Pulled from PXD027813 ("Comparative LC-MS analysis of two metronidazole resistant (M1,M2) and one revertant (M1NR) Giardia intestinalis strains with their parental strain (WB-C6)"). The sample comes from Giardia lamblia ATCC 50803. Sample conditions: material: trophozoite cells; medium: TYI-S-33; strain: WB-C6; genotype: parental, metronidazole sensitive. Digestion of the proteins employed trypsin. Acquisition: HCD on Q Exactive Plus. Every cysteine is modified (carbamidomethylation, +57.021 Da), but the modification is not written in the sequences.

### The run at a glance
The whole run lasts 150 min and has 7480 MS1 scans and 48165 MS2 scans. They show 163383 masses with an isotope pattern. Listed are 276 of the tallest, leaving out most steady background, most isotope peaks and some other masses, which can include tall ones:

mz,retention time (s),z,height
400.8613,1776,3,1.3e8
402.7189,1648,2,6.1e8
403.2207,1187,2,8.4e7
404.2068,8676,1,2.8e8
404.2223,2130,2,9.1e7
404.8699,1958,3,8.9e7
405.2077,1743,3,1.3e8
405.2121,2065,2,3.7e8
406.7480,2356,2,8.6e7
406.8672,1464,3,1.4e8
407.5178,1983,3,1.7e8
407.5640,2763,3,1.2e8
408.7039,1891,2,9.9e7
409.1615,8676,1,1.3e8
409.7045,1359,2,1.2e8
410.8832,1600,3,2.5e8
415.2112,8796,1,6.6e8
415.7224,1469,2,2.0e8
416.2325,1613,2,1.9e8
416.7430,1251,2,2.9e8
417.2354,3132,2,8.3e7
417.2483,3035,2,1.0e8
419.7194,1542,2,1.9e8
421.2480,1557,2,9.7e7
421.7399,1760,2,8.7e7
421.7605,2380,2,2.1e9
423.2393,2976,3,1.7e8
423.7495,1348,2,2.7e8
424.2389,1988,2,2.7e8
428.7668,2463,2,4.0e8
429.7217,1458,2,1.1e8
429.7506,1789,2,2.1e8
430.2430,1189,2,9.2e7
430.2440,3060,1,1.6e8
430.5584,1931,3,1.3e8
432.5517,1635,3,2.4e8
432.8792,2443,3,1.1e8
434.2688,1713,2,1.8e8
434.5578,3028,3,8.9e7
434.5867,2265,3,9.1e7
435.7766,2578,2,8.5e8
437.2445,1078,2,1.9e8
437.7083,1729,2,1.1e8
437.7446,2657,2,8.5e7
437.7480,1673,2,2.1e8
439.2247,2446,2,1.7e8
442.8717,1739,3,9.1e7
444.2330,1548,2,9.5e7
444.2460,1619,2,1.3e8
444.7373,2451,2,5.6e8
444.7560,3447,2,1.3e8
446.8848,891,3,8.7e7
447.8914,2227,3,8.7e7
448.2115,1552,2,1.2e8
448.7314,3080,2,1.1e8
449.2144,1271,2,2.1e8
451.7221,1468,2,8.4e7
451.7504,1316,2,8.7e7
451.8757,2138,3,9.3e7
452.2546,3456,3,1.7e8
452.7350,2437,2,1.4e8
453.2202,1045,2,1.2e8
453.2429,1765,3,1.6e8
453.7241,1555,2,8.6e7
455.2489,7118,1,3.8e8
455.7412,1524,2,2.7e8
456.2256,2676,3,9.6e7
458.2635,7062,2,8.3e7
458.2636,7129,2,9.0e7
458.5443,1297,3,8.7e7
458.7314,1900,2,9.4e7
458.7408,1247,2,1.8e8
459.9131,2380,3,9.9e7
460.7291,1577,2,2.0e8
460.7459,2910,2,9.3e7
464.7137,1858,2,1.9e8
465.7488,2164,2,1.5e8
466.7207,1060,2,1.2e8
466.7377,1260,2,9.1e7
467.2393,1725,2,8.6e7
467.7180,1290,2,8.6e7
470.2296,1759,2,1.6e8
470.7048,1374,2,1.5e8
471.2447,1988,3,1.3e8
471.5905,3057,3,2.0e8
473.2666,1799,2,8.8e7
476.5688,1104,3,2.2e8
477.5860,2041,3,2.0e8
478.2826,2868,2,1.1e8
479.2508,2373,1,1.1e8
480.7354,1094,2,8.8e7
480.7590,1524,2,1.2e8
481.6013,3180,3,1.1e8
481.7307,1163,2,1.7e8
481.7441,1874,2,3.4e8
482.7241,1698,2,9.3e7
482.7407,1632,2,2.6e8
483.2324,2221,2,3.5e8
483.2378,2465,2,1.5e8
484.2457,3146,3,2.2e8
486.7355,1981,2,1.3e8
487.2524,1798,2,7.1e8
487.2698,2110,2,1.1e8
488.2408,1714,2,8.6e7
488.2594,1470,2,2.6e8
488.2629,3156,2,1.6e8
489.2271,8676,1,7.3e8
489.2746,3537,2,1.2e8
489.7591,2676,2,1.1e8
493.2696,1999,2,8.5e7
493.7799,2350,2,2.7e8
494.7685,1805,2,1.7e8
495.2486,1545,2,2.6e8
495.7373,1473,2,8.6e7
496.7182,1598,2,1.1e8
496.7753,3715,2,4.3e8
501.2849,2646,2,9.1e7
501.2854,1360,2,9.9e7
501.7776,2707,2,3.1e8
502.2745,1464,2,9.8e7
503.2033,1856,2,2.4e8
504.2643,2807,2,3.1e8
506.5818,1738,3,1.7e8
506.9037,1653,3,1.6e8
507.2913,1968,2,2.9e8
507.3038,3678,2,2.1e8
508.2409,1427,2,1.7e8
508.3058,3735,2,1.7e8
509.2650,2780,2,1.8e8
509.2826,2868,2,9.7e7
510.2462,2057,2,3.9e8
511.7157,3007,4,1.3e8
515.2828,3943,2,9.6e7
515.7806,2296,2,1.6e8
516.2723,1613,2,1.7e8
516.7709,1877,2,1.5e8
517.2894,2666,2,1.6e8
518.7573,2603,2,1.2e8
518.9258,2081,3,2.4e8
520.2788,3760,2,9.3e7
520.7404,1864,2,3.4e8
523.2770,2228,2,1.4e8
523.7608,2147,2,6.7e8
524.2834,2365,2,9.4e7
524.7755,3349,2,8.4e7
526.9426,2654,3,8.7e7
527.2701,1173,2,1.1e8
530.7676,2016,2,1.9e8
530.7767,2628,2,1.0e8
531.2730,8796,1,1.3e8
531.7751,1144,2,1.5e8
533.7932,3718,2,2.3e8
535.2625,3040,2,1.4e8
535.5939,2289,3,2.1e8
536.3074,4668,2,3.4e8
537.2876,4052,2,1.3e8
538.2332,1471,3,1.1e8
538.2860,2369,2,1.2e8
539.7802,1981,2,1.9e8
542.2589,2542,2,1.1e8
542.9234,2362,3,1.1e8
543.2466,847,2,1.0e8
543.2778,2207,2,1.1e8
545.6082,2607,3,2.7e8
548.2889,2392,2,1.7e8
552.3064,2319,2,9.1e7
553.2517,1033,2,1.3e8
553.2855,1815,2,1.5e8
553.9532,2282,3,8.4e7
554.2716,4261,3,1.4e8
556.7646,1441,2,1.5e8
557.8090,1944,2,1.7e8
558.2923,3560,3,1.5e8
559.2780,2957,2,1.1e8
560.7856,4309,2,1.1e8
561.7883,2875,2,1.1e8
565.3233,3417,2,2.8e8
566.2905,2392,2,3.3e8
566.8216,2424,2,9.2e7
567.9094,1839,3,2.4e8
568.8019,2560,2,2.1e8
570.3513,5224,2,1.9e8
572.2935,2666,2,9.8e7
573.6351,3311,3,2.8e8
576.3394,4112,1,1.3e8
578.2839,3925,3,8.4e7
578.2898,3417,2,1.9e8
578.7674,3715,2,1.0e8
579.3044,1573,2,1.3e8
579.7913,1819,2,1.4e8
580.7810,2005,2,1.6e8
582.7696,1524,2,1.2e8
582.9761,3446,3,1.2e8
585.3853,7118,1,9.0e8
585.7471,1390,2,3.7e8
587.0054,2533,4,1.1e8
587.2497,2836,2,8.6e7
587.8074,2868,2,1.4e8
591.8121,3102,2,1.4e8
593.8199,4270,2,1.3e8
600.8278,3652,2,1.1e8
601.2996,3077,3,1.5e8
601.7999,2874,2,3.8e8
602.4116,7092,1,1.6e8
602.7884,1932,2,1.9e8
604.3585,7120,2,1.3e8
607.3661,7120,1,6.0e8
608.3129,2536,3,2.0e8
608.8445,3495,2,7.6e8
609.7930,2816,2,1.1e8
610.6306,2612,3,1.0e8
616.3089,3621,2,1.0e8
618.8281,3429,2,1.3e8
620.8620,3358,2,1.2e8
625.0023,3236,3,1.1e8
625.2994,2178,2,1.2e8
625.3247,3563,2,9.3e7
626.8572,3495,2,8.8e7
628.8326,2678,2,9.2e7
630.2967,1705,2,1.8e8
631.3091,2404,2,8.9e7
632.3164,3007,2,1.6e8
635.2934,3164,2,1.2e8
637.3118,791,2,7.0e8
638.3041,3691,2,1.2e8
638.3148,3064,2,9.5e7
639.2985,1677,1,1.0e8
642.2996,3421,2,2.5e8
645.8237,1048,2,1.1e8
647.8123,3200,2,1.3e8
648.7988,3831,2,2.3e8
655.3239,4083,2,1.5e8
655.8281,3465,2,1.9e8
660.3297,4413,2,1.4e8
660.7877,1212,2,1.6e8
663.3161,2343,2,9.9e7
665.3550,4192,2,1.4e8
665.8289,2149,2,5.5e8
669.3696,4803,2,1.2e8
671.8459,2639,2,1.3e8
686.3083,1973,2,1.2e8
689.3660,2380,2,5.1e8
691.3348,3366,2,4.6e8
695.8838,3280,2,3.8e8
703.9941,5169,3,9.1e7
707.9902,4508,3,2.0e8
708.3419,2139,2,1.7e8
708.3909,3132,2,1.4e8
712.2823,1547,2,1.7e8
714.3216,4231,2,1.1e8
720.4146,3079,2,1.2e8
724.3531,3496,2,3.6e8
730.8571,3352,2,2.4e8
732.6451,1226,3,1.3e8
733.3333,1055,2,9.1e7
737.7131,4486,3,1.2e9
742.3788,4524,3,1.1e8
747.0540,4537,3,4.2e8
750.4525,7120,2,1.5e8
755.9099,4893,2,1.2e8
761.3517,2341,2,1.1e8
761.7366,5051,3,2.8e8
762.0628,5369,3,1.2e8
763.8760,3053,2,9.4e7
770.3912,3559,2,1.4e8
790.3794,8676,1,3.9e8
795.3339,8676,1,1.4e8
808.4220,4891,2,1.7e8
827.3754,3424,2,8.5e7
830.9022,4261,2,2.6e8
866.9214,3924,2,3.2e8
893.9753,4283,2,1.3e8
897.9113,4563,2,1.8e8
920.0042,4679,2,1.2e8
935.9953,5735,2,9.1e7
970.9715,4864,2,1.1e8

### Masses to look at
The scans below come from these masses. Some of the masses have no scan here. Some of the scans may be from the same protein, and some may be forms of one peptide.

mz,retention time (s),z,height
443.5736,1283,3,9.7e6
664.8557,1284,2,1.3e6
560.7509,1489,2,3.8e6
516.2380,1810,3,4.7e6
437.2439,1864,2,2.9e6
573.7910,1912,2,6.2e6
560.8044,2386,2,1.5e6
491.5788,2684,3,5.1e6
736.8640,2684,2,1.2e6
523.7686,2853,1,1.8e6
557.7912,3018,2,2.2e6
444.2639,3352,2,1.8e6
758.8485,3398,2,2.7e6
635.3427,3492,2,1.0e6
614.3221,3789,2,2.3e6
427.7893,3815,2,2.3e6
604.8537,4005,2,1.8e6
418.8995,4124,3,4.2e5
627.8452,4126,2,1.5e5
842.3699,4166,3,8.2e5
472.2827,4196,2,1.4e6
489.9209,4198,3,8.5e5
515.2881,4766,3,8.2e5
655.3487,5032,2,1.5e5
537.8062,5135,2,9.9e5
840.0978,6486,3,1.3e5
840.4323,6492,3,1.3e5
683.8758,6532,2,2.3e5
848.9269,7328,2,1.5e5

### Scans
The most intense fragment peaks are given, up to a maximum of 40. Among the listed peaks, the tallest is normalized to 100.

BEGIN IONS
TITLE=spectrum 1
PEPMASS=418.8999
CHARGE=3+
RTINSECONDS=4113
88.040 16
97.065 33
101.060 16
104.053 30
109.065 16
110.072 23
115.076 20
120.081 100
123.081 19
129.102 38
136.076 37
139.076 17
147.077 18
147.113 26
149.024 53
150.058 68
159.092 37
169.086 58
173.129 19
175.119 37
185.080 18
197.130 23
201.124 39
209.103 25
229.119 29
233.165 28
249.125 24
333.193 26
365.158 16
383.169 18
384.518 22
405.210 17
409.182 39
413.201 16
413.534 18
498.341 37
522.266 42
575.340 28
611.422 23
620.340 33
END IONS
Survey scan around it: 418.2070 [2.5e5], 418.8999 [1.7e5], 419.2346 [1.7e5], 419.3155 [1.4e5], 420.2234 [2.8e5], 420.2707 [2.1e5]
Sequence: AHAELLSSLWK, 0.99
From: Alpha-17 giardin (GL50803_0015101, E2RU66)
Peak labels: 110.072 [immonium H], 129.102 [y1-H2O], 147.113 [y1], 159.092 [immonium W], 209.103 [b2], 333.193 [y2], 405.210 [b8 2+], 409.182 [b4], 522.266 [b5], 620.340 [y5]

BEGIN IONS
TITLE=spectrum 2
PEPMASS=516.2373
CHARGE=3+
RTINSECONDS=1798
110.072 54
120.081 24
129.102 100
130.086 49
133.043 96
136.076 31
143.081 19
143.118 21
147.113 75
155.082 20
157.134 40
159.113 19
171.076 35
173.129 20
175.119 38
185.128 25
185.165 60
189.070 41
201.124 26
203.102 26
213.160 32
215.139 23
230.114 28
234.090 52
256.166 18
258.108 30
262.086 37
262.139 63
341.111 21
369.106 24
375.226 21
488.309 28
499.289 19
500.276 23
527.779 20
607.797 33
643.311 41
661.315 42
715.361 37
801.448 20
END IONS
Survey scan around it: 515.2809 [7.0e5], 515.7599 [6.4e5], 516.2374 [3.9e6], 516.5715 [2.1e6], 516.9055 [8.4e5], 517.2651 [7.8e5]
Sequence: CTACTNDHVLIDK, 0.99
From: High cysteine membrane protein (GL50803_006679, A8BSN5)
Peak labels: 110.072 [immonium H], 129.102 [y1-H2O], 130.086 [y1-NH3], 133.043 [a1], 147.113 [y1], 234.090 [a2], 262.086 [b2], 262.139 [y2], 375.226 [y3], 488.309 [y4], 527.779 [y9 2+], 607.797 [y10 2+], 643.311 [y11 2+]

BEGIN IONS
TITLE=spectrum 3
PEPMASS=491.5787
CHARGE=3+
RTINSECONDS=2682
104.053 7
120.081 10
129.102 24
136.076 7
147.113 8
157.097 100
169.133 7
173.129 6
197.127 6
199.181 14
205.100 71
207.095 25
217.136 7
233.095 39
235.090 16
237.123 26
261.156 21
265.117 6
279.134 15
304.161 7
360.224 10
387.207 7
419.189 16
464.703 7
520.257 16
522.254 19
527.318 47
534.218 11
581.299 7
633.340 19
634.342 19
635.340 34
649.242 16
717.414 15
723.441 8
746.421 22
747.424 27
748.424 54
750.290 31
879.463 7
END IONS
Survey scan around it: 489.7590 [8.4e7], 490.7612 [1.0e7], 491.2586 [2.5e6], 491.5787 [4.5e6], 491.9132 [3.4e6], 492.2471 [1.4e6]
Sequence: KLDGLPVTDDDRE, 0.99
From: Dynein axonemal light chain 1 (GL50803_004463, A8BYC9)
Peak labels: 304.161 [y2], 419.189 [y3], 464.703 [y8-H2O 2+], 527.318 [b5], 534.218 [y4], 649.242 [y5], 723.441 [b7], 750.290 [y6]

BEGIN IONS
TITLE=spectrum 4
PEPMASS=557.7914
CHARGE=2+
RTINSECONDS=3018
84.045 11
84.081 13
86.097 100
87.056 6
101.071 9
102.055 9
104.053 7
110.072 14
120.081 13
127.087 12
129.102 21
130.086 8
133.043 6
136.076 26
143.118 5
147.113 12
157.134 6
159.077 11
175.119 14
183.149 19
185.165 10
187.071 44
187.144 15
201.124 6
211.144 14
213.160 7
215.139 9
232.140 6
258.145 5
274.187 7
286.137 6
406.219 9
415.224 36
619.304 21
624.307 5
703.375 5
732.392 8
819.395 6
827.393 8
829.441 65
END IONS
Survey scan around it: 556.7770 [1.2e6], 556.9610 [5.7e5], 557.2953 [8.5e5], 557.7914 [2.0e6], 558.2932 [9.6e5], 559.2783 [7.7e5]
Sequence: DAVPLTDEVR, 0.99
From: Uncharacterized protein (GL50803_0015573, A0A644F446)
Peak labels: 84.045 [immonium E-H2O], 86.097 [immonium L/I], 102.055 [immonium E], 159.077 [a2], 175.119 [y1], 183.149 [internal-PL-CO], 187.071 [b2], 187.144 [internal-LT-CO], 211.144 [internal-PL], 215.139 [internal-LT], 258.145 [a3], 274.187 [y2], 286.137 [b3], 406.219 [y7-H2O 2+], 415.224 [y7 2+], 619.304 [y5], 732.392 [y6], 829.441 [y7]

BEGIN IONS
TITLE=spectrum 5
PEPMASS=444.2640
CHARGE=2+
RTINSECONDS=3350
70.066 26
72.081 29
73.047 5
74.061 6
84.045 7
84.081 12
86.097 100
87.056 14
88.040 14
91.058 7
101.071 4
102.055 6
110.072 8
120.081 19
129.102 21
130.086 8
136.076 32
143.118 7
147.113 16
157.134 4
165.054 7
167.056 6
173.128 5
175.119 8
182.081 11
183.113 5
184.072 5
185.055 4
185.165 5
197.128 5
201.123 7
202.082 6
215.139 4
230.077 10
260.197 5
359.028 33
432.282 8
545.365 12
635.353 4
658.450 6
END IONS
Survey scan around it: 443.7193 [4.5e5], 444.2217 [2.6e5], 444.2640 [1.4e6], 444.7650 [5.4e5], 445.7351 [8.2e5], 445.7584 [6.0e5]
Sequence: NDLLTAIK, 0.99
From: Alpha-17 giardin (GL50803_0015101, E2RU66)
Peak labels: 74.061 [immonium T], 84.081 [immonium K-NH3], 86.097 [immonium L/I], 87.056 [a1], 88.040 [immonium D], 129.102 [y1-H2O], 130.086 [y1-NH3], 147.113 [y1], 202.082 [a2], 230.077 [b2], 260.197 [y2], 432.282 [y4], 545.365 [y5], 658.450 [y6]

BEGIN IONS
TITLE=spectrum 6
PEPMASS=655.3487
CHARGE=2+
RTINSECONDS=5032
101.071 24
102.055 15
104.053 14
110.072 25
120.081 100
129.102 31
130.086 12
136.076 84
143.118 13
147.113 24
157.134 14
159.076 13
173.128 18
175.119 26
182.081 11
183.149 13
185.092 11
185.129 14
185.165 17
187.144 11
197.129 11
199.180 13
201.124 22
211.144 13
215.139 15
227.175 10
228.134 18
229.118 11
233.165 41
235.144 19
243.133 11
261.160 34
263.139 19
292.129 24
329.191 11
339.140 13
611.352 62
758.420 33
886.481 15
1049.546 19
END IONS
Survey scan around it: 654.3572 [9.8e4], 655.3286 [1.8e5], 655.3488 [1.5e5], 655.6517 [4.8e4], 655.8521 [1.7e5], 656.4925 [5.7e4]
Sequence: LFYQFPPIER, 0.99
From: Dynein axonemal light chain 1 (GL50803_004463, A8BYC9)
Peak labels: 101.071 [immonium Q], 102.055 [immonium E], 120.081 [immonium F], 136.076 [immonium Y], 175.119 [y1], 183.149 [internal-PI-CO], 211.144 [internal-PI], 215.139 [internal-IE-CO], 233.165 [a2], 243.133 [internal-IE], 261.160 [b2], 292.129 [internal-YQ], 611.352 [y5], 758.420 [y6], 886.481 [y7], 1049.546 [y8]

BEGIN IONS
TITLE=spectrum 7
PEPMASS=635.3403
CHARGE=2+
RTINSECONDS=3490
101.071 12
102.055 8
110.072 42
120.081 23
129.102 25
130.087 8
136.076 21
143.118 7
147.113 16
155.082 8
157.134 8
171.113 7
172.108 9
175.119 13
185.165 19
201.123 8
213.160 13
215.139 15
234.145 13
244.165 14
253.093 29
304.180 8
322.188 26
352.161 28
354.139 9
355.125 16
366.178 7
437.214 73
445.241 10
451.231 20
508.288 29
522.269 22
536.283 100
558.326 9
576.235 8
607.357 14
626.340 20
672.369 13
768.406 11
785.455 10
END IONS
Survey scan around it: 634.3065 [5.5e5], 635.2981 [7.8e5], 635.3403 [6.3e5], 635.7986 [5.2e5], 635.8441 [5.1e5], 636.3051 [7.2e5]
Sequence: QAGDLLNIGGSPK, 0.90
From: IFT complex B (GL50803_0040995, A0A644F860)
Peak labels: 101.071 [a1], 129.102 [y1-H2O], 130.087 [y1-NH3], 147.113 [y1], 172.108 [a2], 244.165 [y2], 354.139 [b4-H2O], 355.125 [b4-NH3], 445.241 [y5], 558.326 [y6], 626.340 [parent-H2O 2+], 672.369 [y7], 785.455 [y8]

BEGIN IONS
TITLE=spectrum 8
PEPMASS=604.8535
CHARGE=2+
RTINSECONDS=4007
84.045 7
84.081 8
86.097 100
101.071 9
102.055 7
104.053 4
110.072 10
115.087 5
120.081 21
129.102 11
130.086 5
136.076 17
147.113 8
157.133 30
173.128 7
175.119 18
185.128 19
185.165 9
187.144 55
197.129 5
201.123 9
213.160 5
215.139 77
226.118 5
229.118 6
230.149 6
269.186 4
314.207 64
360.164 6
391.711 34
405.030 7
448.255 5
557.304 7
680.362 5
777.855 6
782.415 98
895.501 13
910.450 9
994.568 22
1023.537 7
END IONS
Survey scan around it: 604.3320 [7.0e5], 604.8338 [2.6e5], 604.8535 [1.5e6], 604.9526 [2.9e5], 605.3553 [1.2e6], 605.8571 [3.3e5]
Sequence: TIVIPQGPLDR, 0.99
From: Ribosome assembly factor mrt4 (GL50803_0013412, A0A644FAD8)
Peak labels: 84.045 [immonium Q-NH3], 86.097 [immonium L/I], 101.071 [immonium Q], 175.119 [y1], 185.165 [internal-IV-CO], 187.144 [a2], 197.129 [b2-H2O], 201.123 [internal-LD-CO], 213.160 [internal-IV], 215.139 [b2], 226.118 [internal-PQ], 229.118 [internal-LD], 314.207 [b3], 391.711 [y7 2+], 448.255 [y8 2+], 557.304 [y5], 782.415 [y7], 895.501 [y8], 994.568 [y9]

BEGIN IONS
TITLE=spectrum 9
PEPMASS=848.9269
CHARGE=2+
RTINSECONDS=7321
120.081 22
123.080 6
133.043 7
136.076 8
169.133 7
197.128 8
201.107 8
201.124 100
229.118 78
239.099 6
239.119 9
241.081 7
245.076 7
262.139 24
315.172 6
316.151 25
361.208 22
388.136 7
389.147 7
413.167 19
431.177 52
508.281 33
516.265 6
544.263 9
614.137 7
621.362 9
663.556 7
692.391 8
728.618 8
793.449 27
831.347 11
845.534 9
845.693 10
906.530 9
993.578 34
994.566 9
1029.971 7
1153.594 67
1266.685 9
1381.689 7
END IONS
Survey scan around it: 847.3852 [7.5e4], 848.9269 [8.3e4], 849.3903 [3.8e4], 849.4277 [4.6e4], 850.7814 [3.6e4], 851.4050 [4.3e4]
Sequence: DLSDICSLTALFVDK, 0.99
From: Alpha-17 giardin (GL50803_0015101, E2RU66)
Peak labels: 120.081 [immonium F], 133.043 [immonium C(cam)], 201.124 [a2], 229.118 [b2], 262.139 [y2], 316.151 [b3], 361.208 [y3], 389.147 [internal-DIC], 413.167 [b4-H2O], 431.177 [b4], 508.281 [y4], 516.265 [a5], 544.263 [b5], 621.362 [y5], 692.391 [y6], 793.449 [y7], 906.530 [y8], 993.578 [y9], 1153.594 [y10], 1266.685 [y11], 1381.689 [y12]

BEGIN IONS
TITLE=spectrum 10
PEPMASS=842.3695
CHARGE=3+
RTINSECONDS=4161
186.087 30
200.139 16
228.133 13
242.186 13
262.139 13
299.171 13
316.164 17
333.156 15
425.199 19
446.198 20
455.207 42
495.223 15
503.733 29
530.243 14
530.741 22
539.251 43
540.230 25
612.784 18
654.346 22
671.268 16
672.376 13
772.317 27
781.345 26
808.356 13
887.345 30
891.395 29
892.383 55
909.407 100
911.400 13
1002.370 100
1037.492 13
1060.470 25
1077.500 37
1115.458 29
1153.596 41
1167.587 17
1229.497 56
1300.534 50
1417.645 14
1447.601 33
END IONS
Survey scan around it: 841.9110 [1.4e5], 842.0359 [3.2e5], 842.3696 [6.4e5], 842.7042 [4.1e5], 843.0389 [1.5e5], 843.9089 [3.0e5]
Sequence: QSLHGEEQPAFANIDDTMDYDK picked at isotope +1, 0.99
From: Alpha-17 giardin (GL50803_0015101, E2RU66)
Peak labels: 186.087 [internal-AN], 200.139 [internal-NI-CO], 228.133 [internal-NI], 262.139 [y2], 299.171 [internal-ANI], 316.164 [internal-PAF], 333.156 [internal-FAN], 425.199 [y3], 446.198 [b8-H2O 2+], 455.207 [b8 2+], 495.223 [b9-NH3 2+], 503.733 [b9 2+], 530.243 [b10-H2O 2+], 530.741 [b10-NH3 2+], 539.251 [b10 2+], 540.230 [y4], 612.784 [b11 2+], 671.268 [y5], 772.317 [y6], 781.345 [b7], 808.356 [y14 2+], 887.345 [y7], 891.395 [b8-H2O], 892.383 [b8-NH3], 909.407 [b8], 1002.370 [y8], 1060.470 [b10-NH3], 1077.500 [b10], 1115.458 [y9], 1229.497 [y10], 1300.534 [y11], 1447.601 [y12]

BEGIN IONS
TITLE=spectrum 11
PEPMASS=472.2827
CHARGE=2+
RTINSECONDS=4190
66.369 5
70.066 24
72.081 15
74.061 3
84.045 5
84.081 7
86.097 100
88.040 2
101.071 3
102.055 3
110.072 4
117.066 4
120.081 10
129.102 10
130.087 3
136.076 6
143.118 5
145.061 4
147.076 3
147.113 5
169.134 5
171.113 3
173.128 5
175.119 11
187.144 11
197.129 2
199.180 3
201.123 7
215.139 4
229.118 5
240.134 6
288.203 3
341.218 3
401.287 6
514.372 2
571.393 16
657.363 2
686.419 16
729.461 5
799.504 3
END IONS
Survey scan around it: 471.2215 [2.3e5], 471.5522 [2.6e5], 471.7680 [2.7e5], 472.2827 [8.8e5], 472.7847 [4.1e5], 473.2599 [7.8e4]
Sequence: GSLDGLILR, 0.99
From: Uncharacterized protein (GL50803_0015573, A0A644F446)
Peak labels: 86.097 [immonium L/I], 88.040 [immonium D], 117.066 [a2], 143.118 [internal-GL-CO], 145.061 [b2], 171.113 [internal-GL], 173.128 [internal-SL-CO], 175.119 [y1], 201.123 [internal-SL], 229.118 [internal-LD], 240.134 [b3-H2O], 288.203 [y2], 401.287 [y3], 514.372 [y4], 571.393 [y5], 686.419 [y6], 799.504 [y7]

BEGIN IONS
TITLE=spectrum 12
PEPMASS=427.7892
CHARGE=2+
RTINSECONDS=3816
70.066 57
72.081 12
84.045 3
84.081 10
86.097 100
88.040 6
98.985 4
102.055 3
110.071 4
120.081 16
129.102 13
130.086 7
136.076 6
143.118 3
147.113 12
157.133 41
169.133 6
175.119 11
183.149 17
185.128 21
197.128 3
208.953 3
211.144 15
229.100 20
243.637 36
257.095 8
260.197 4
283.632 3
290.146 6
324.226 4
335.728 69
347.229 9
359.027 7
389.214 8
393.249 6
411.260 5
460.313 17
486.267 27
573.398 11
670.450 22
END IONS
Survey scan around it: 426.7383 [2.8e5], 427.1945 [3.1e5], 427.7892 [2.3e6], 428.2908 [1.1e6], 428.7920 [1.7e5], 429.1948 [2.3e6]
Sequence: LAPLISLK, 0.99
From: Dynein axonemal light chain 1 (GL50803_004463, A8BYC9)
Peak labels: 70.066 [immonium P], 84.081 [immonium K-NH3], 86.097 [immonium L/I], 129.102 [y1-H2O], 130.086 [y1-NH3], 147.113 [y1], 157.133 [a2], 183.149 [internal-PL-CO], 185.128 [b2], 211.144 [internal-PL], 260.197 [y2], 324.226 [internal-PLI], 335.728 [y6 2+], 347.229 [y3], 411.260 [internal-PLIS], 460.313 [y4], 573.398 [y5], 670.450 [y6]

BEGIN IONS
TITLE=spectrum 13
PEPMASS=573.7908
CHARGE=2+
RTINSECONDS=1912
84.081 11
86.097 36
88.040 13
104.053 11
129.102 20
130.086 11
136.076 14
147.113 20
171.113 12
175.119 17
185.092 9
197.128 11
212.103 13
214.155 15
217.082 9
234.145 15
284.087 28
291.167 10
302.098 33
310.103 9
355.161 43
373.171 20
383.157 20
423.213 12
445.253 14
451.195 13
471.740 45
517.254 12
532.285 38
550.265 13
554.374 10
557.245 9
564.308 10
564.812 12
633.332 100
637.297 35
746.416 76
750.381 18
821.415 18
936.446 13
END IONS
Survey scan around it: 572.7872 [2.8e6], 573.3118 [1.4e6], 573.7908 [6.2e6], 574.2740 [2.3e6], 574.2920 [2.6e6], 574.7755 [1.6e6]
Sequence: EGDVLTSAQAR, 0.99
From: Ribosome assembly factor mrt4 (GL50803_0013412, A0A644FAD8)
Peak labels: 86.097 [immonium L/I], 88.040 [immonium D], 175.119 [y1], 284.087 [b3-H2O], 302.098 [b3], 383.157 [b4-H2O], 445.253 [y4], 532.285 [y5], 633.332 [y6], 746.416 [y7]
Looks chimeric with: NPDALSVCSGK (2+, m/z 574.27): 147.113 [y1], 212.103 [b2], 291.167 [y3], 451.195 [y4], 550.265 [y5], 637.297 [y6], 750.381 [y7], 821.415 [y8], 936.446 [y9]

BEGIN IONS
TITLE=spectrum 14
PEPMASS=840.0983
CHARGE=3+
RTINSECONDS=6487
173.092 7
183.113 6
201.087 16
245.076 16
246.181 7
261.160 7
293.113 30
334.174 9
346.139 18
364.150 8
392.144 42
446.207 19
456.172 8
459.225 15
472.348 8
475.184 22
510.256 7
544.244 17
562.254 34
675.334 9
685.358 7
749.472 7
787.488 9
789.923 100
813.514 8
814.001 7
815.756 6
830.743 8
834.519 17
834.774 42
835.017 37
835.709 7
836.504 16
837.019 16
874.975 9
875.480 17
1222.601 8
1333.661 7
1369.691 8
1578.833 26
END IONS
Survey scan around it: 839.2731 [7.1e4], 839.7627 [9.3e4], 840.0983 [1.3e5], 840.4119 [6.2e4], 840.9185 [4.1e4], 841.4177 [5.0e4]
Sequence: EAYEYLGIPIDDDHVSLDLLVK picked at isotope +1, 0.90
From: Uncharacterized protein (GL50803_0015573, A0A644F446)
Peak labels: 173.092 [a2], 201.087 [b2], 246.181 [y2], 334.174 [internal-YLG], 346.139 [b3-H2O], 364.150 [b3], 472.348 [y4], 475.184 [b4-H2O], 787.488 [y7], 789.923 [y14 2+], 874.975 [y16 2+], 875.480 [y16 2+ isotope], 1578.833 [y14]

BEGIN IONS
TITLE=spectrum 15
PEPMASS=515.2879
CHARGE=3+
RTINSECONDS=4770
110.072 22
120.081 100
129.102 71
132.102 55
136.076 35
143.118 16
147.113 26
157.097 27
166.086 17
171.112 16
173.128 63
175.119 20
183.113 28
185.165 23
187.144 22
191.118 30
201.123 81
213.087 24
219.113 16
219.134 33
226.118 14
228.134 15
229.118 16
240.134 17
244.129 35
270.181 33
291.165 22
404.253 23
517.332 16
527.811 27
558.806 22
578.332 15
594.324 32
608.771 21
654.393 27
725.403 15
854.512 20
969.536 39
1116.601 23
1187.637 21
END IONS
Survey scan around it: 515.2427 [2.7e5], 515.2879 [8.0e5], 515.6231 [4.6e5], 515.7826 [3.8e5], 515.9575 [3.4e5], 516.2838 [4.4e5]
Sequence: LSGVAFDSLHILGSK, 0.99
From: Alpha-17 giardin (GL50803_0015101, E2RU66)
Peak labels: 110.072 [immonium H], 120.081 [immonium F], 129.102 [y1-H2O], 143.118 [internal-VA-CO], 147.113 [y1], 157.097 [internal-GV], 171.112 [internal-VA], 173.128 [a2], 183.113 [b2-H2O], 191.118 [internal-AF-CO], 201.123 [b2], 219.113 [internal-AF], 226.118 [internal-SGV-H2O], 228.134 [internal-GVA], 240.134 [b3-H2O], 244.129 [internal-SGV], 291.165 [y3], 404.253 [y4], 517.332 [y5], 558.806 [y10 2+], 594.324 [y11 2+], 654.393 [y6], 854.512 [y8], 969.536 [y9], 1116.601 [y10], 1187.637 [y11]

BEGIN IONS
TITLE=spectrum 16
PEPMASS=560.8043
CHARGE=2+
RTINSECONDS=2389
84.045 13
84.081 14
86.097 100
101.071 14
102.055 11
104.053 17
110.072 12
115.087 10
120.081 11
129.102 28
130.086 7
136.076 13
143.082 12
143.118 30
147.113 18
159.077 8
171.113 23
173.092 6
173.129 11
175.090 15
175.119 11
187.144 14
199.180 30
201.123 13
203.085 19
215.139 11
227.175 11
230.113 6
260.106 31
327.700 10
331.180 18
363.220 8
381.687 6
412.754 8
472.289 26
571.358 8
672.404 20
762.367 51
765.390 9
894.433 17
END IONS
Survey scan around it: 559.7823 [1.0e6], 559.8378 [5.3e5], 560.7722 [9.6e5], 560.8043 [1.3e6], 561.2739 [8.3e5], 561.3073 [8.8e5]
Sequence: ILEGQNTAFK, 0.90
From: Uncharacterized protein (GL50803_0014071, A8BKK1)
Peak labels: 84.045 [immonium E-H2O], 84.081 [immonium K-NH3], 86.097 [immonium L/I], 101.071 [immonium Q], 102.055 [immonium E], 120.081 [immonium F], 129.102 [y1-H2O], 130.086 [y1-NH3], 147.113 [y1], 199.180 [a2], 227.175 [b2], 765.390 [y7], 894.433 [y8]

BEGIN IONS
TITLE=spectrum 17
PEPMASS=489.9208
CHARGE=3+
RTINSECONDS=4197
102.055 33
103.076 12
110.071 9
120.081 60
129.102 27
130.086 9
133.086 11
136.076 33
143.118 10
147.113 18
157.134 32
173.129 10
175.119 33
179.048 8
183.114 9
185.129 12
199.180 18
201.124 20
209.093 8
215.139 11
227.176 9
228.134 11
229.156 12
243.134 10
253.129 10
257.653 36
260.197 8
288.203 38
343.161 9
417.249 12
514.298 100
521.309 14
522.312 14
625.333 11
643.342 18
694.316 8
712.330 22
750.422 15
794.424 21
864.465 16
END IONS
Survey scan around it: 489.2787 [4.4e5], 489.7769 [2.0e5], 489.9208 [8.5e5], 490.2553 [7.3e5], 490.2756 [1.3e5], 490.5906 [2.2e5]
Sequence: DKYSFALEPELR, 0.99
From: Ribosome assembly factor mrt4 (GL50803_0013412, A0A644FAD8)
Peak labels: 102.055 [immonium E], 120.081 [immonium F], 136.076 [immonium Y], 157.134 [internal-AL-CO], 175.119 [y1], 185.129 [internal-AL], 215.139 [internal-LE-CO], 243.134 [internal-LE], 257.653 [y4 2+], 288.203 [y2], 417.249 [y3], 514.298 [y4], 625.333 [y5-H2O], 643.342 [y5], 694.316 [b6-H2O], 712.330 [b6]

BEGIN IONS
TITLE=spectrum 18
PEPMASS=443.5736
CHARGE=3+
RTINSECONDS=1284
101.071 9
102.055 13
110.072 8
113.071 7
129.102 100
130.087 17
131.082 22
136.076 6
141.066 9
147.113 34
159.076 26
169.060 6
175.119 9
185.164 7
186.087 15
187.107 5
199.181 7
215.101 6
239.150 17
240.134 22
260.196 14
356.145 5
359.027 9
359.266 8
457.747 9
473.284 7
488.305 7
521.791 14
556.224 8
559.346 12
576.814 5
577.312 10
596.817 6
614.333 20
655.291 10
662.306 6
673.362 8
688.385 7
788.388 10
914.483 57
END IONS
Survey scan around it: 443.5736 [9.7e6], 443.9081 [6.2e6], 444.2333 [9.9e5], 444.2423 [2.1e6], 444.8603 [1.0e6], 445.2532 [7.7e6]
Sequence: TGQKPEEAEVIK, 0.99
From: Dynein axonemal light chain 1 (GL50803_004463, A8BYC9)
Peak labels: 101.071 [immonium Q], 102.055 [immonium E], 129.102 [y1-H2O], 130.087 [y1-NH3], 131.082 [a2], 141.066 [b2-H2O], 147.113 [y1], 159.076 [b2], 186.087 [internal-GQ], 260.196 [y2], 356.145 [internal-PEE], 359.266 [y3], 457.747 [y8 2+], 488.305 [y4], 521.791 [y9 2+], 556.224 [internal-PEEAE], 559.346 [y5], 576.814 [y10-H2O 2+], 577.312 [y10-NH3 2+], 614.333 [y11 2+], 655.291 [internal-PEEAEV], 688.385 [y6], 914.483 [y8]

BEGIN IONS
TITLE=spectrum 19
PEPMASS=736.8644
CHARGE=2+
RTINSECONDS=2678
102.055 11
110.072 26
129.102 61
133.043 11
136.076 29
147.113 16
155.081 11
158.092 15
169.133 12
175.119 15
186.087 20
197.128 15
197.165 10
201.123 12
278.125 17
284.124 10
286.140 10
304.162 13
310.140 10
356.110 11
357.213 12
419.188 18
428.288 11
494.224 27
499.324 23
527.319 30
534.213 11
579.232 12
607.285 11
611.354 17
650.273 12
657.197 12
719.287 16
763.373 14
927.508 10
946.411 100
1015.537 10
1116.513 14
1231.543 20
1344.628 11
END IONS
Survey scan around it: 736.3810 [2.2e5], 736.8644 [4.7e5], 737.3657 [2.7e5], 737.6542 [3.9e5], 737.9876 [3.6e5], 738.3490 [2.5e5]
Same neutral mass as scan 3, in a different charge state and at about the same time. Recurring here: scan 3's b5, y2, y3 and y4.
Sequence: KLDGLPVTDDDRE, 0.99
From: Dynein axonemal light chain 1 (GL50803_004463, A8BYC9)
Peak labels: 102.055 [immonium E], 286.140 [internal-LDG], 304.162 [y2], 357.213 [b3], 419.188 [y3], 499.324 [a5], 527.319 [b5], 534.213 [y4], 946.411 [y8], 1116.513 [y10], 1231.543 [y11], 1344.628 [y12]

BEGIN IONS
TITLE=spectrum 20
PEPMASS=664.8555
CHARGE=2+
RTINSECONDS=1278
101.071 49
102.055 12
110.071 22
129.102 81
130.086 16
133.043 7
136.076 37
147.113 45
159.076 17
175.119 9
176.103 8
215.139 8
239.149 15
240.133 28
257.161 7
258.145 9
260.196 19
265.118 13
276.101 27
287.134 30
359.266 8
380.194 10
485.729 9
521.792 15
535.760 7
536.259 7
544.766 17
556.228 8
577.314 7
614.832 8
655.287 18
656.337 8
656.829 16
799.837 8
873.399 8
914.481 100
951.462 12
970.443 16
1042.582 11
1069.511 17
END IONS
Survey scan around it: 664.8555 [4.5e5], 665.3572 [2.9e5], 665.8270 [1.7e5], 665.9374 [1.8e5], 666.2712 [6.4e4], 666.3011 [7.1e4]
The same neutral mass as scan 18, at another charge and at about the same time. Recurring here: scan 18's b2, y1, y2, y3, y8 and y9 2+.
Sequence: TGQKPEEAEVIK, 0.99
From: Dynein axonemal light chain 1 (GL50803_004463, A8BYC9)
Peak labels: 101.071 [immonium Q], 102.055 [immonium E], 129.102 [y1-H2O], 130.086 [y1-NH3], 147.113 [y1], 159.076 [b2], 257.161 [internal-QK], 260.196 [y2], 287.134 [b3], 359.266 [y3], 485.729 [b9 2+], 521.792 [y9 2+], 556.228 [internal-PEEAE], 577.314 [y10-NH3 2+], 656.337 [parent-NH3 2+], 914.481 [y8], 970.443 [b9], 1042.582 [y9], 1069.511 [b10]

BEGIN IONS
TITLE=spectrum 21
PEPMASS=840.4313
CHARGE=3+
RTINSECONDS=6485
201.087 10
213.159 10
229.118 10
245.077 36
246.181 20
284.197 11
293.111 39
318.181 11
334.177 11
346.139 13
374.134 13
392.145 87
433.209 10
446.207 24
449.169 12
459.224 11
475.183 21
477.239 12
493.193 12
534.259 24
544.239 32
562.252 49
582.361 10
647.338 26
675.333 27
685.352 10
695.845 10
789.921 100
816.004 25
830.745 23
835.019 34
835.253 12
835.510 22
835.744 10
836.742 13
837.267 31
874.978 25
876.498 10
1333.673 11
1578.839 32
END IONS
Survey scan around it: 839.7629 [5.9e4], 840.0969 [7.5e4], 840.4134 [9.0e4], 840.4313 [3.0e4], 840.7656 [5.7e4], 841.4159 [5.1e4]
Sequence: EAYEYLGIPIDDDHVSLDLLVK picked at isotope +2, 0.60
From: Uncharacterized protein (GL50803_0015573, A0A644F446), if the peptide is right
Peak labels: 201.087 [b2], 246.181 [y2], 284.197 [internal-LGI], 334.177 [internal-YLG], 346.139 [b3-H2O], 475.183 [b4-H2O], 493.193 [b4], 789.921 [y14 2+], 874.978 [y16 2+], 1578.839 [y14]

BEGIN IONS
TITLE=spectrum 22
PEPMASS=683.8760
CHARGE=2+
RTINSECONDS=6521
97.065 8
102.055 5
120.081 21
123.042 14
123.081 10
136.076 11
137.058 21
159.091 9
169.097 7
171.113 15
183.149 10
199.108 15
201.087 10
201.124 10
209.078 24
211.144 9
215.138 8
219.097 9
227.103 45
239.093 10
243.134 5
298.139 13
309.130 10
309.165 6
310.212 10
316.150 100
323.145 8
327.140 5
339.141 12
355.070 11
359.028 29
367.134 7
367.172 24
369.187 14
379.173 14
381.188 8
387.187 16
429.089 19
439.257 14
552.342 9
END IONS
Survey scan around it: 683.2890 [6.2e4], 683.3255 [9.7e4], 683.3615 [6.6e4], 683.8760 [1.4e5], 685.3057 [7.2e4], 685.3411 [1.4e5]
Sequence: VAAPIVELWAPEA picked at isotope +1, 0.80
From: Alpha-17 giardin (GL50803_0015101, E2RU66), if the peptide is right
Peak labels: 102.055 [immonium E], 159.091 [immonium W], 171.113 [b2], 201.087 [y2-H2O], 219.097 [y2], 298.139 [y3-H2O], 310.212 [internal-PIV], 316.150 [y3], 387.187 [y4], 439.257 [internal-PIVE], 552.342 [internal-PIVEL]

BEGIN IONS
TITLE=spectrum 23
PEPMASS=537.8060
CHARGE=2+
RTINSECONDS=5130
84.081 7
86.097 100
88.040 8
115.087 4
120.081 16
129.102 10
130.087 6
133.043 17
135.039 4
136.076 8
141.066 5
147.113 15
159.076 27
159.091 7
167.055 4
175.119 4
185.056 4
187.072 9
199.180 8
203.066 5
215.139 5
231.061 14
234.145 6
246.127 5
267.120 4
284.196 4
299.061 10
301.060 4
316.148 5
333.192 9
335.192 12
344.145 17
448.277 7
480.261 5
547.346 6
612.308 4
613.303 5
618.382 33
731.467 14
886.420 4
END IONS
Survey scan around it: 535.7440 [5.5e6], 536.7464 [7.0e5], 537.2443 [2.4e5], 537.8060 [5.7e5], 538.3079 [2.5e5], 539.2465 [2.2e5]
Sequence: DDLIAVLTSK, 0.99
From: Alpha-17 giardin (GL50803_0015101, E2RU66)
Peak labels: 84.081 [immonium K-NH3], 86.097 [immonium L/I], 88.040 [a1], 129.102 [y1-H2O], 130.087 [y1-NH3], 147.113 [y1], 203.066 [a2], 215.139 [internal-LT], 231.061 [b2], 234.145 [y2], 284.196 [internal-IAV], 316.148 [a3], 335.192 [y3], 344.145 [b3], 448.277 [y4], 547.346 [y5], 618.382 [y6], 731.467 [y7]

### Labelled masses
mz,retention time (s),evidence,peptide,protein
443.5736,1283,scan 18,TGQKPEEAEVIK,Dynein axonemal light chain 1 (A8BYC9)
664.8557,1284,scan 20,TGQKPEEAEVIK,Dynein axonemal light chain 1 (A8BYC9)
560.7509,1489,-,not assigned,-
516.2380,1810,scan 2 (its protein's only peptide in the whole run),CTACTNDHVLIDK,High cysteine membrane protein (A8BSN5) (rests on one peptide)
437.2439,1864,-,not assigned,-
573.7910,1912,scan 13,EGDVLTSAQAR,Ribosome assembly factor mrt4 (A0A644FAD8)
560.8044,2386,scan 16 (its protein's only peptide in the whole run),ILEGQNTAFK,Uncharacterized protein (A8BKK1) (rests on one peptide)
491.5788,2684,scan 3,KLDGLPVTDDDRE,Dynein axonemal light chain 1 (A8BYC9)
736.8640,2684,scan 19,KLDGLPVTDDDRE,Dynein axonemal light chain 1 (A8BYC9)
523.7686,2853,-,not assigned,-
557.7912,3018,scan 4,DAVPLTDEVR,Uncharacterized protein (A0A644F446)
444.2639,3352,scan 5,NDLLTAIK,Alpha-17 giardin (E2RU66)
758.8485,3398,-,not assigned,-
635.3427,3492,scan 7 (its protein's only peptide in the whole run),QAGDLLNIGGSPK,IFT complex B (A0A644F860) (rests on one peptide)
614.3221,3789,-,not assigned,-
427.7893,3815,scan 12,LAPLISLK,Dynein axonemal light chain 1 (A8BYC9)
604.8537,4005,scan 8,TIVIPQGPLDR,Ribosome assembly factor mrt4 (A0A644FAD8)
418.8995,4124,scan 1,AHAELLSSLWK,Alpha-17 giardin (E2RU66)
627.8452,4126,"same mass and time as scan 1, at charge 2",AHAELLSSLWK,Alpha-17 giardin (E2RU66)
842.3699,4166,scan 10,QSLHGEEQPAFANIDDTMDYDK picked at isotope +1,Alpha-17 giardin (E2RU66)
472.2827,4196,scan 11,GSLDGLILR,Uncharacterized protein (A0A644F446)
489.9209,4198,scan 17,DKYSFALEPELR,Ribosome assembly factor mrt4 (A0A644FAD8)
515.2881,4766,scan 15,LSGVAFDSLHILGSK,Alpha-17 giardin (E2RU66)
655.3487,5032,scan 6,LFYQFPPIER,Dynein axonemal light chain 1 (A8BYC9)
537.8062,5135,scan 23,DDLIAVLTSK,Alpha-17 giardin (E2RU66)
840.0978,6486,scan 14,EAYEYLGIPIDDDHVSLDLLVK picked at isotope +1,Uncharacterized protein (A0A644F446)
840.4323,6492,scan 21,EAYEYLGIPIDDDHVSLDLLVK picked at isotope +2 (uncertain),"Uncharacterized protein (A0A644F446), if the peptide is right"
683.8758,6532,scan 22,VAAPIVELWAPEA picked at isotope +1 (uncertain),"Alpha-17 giardin (E2RU66), if the peptide is right"
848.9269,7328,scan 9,DLSDICSLTALFVDK,Alpha-17 giardin (E2RU66)

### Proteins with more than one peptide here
- Scans 1, 5, 9, 10, 15 and 23: 6 peptides of Alpha-17 giardin (GL50803_0015101, E2RU66). These scans cover residues 61-71, 120-127, 163-184, 207-221, 258-272 and 288-297 of its 310 residues. Scan 22 may belong here too.
- Scans 3, 6, 12, 18, 19 and 20: 4 peptides of Dynein axonemal light chain 1 (GL50803_004463, A8BYC9). These scans cover residues 18-39, 108-115 and 175-187 of its 187 residues.
- Scans 4, 11 and 14: 3 peptides of Uncharacterized protein (GL50803_0015573, A0A644F446). These scans cover residues 347-355 and 372-403 of its 698 residues. Scan 21 may belong here too.
- Scans 8, 13 and 17: 3 peptides of Ribosome assembly factor mrt4 (GL50803_0013412, A0A644FAD8). These scans cover residues 135-157 and 181-191 of its 241 residues.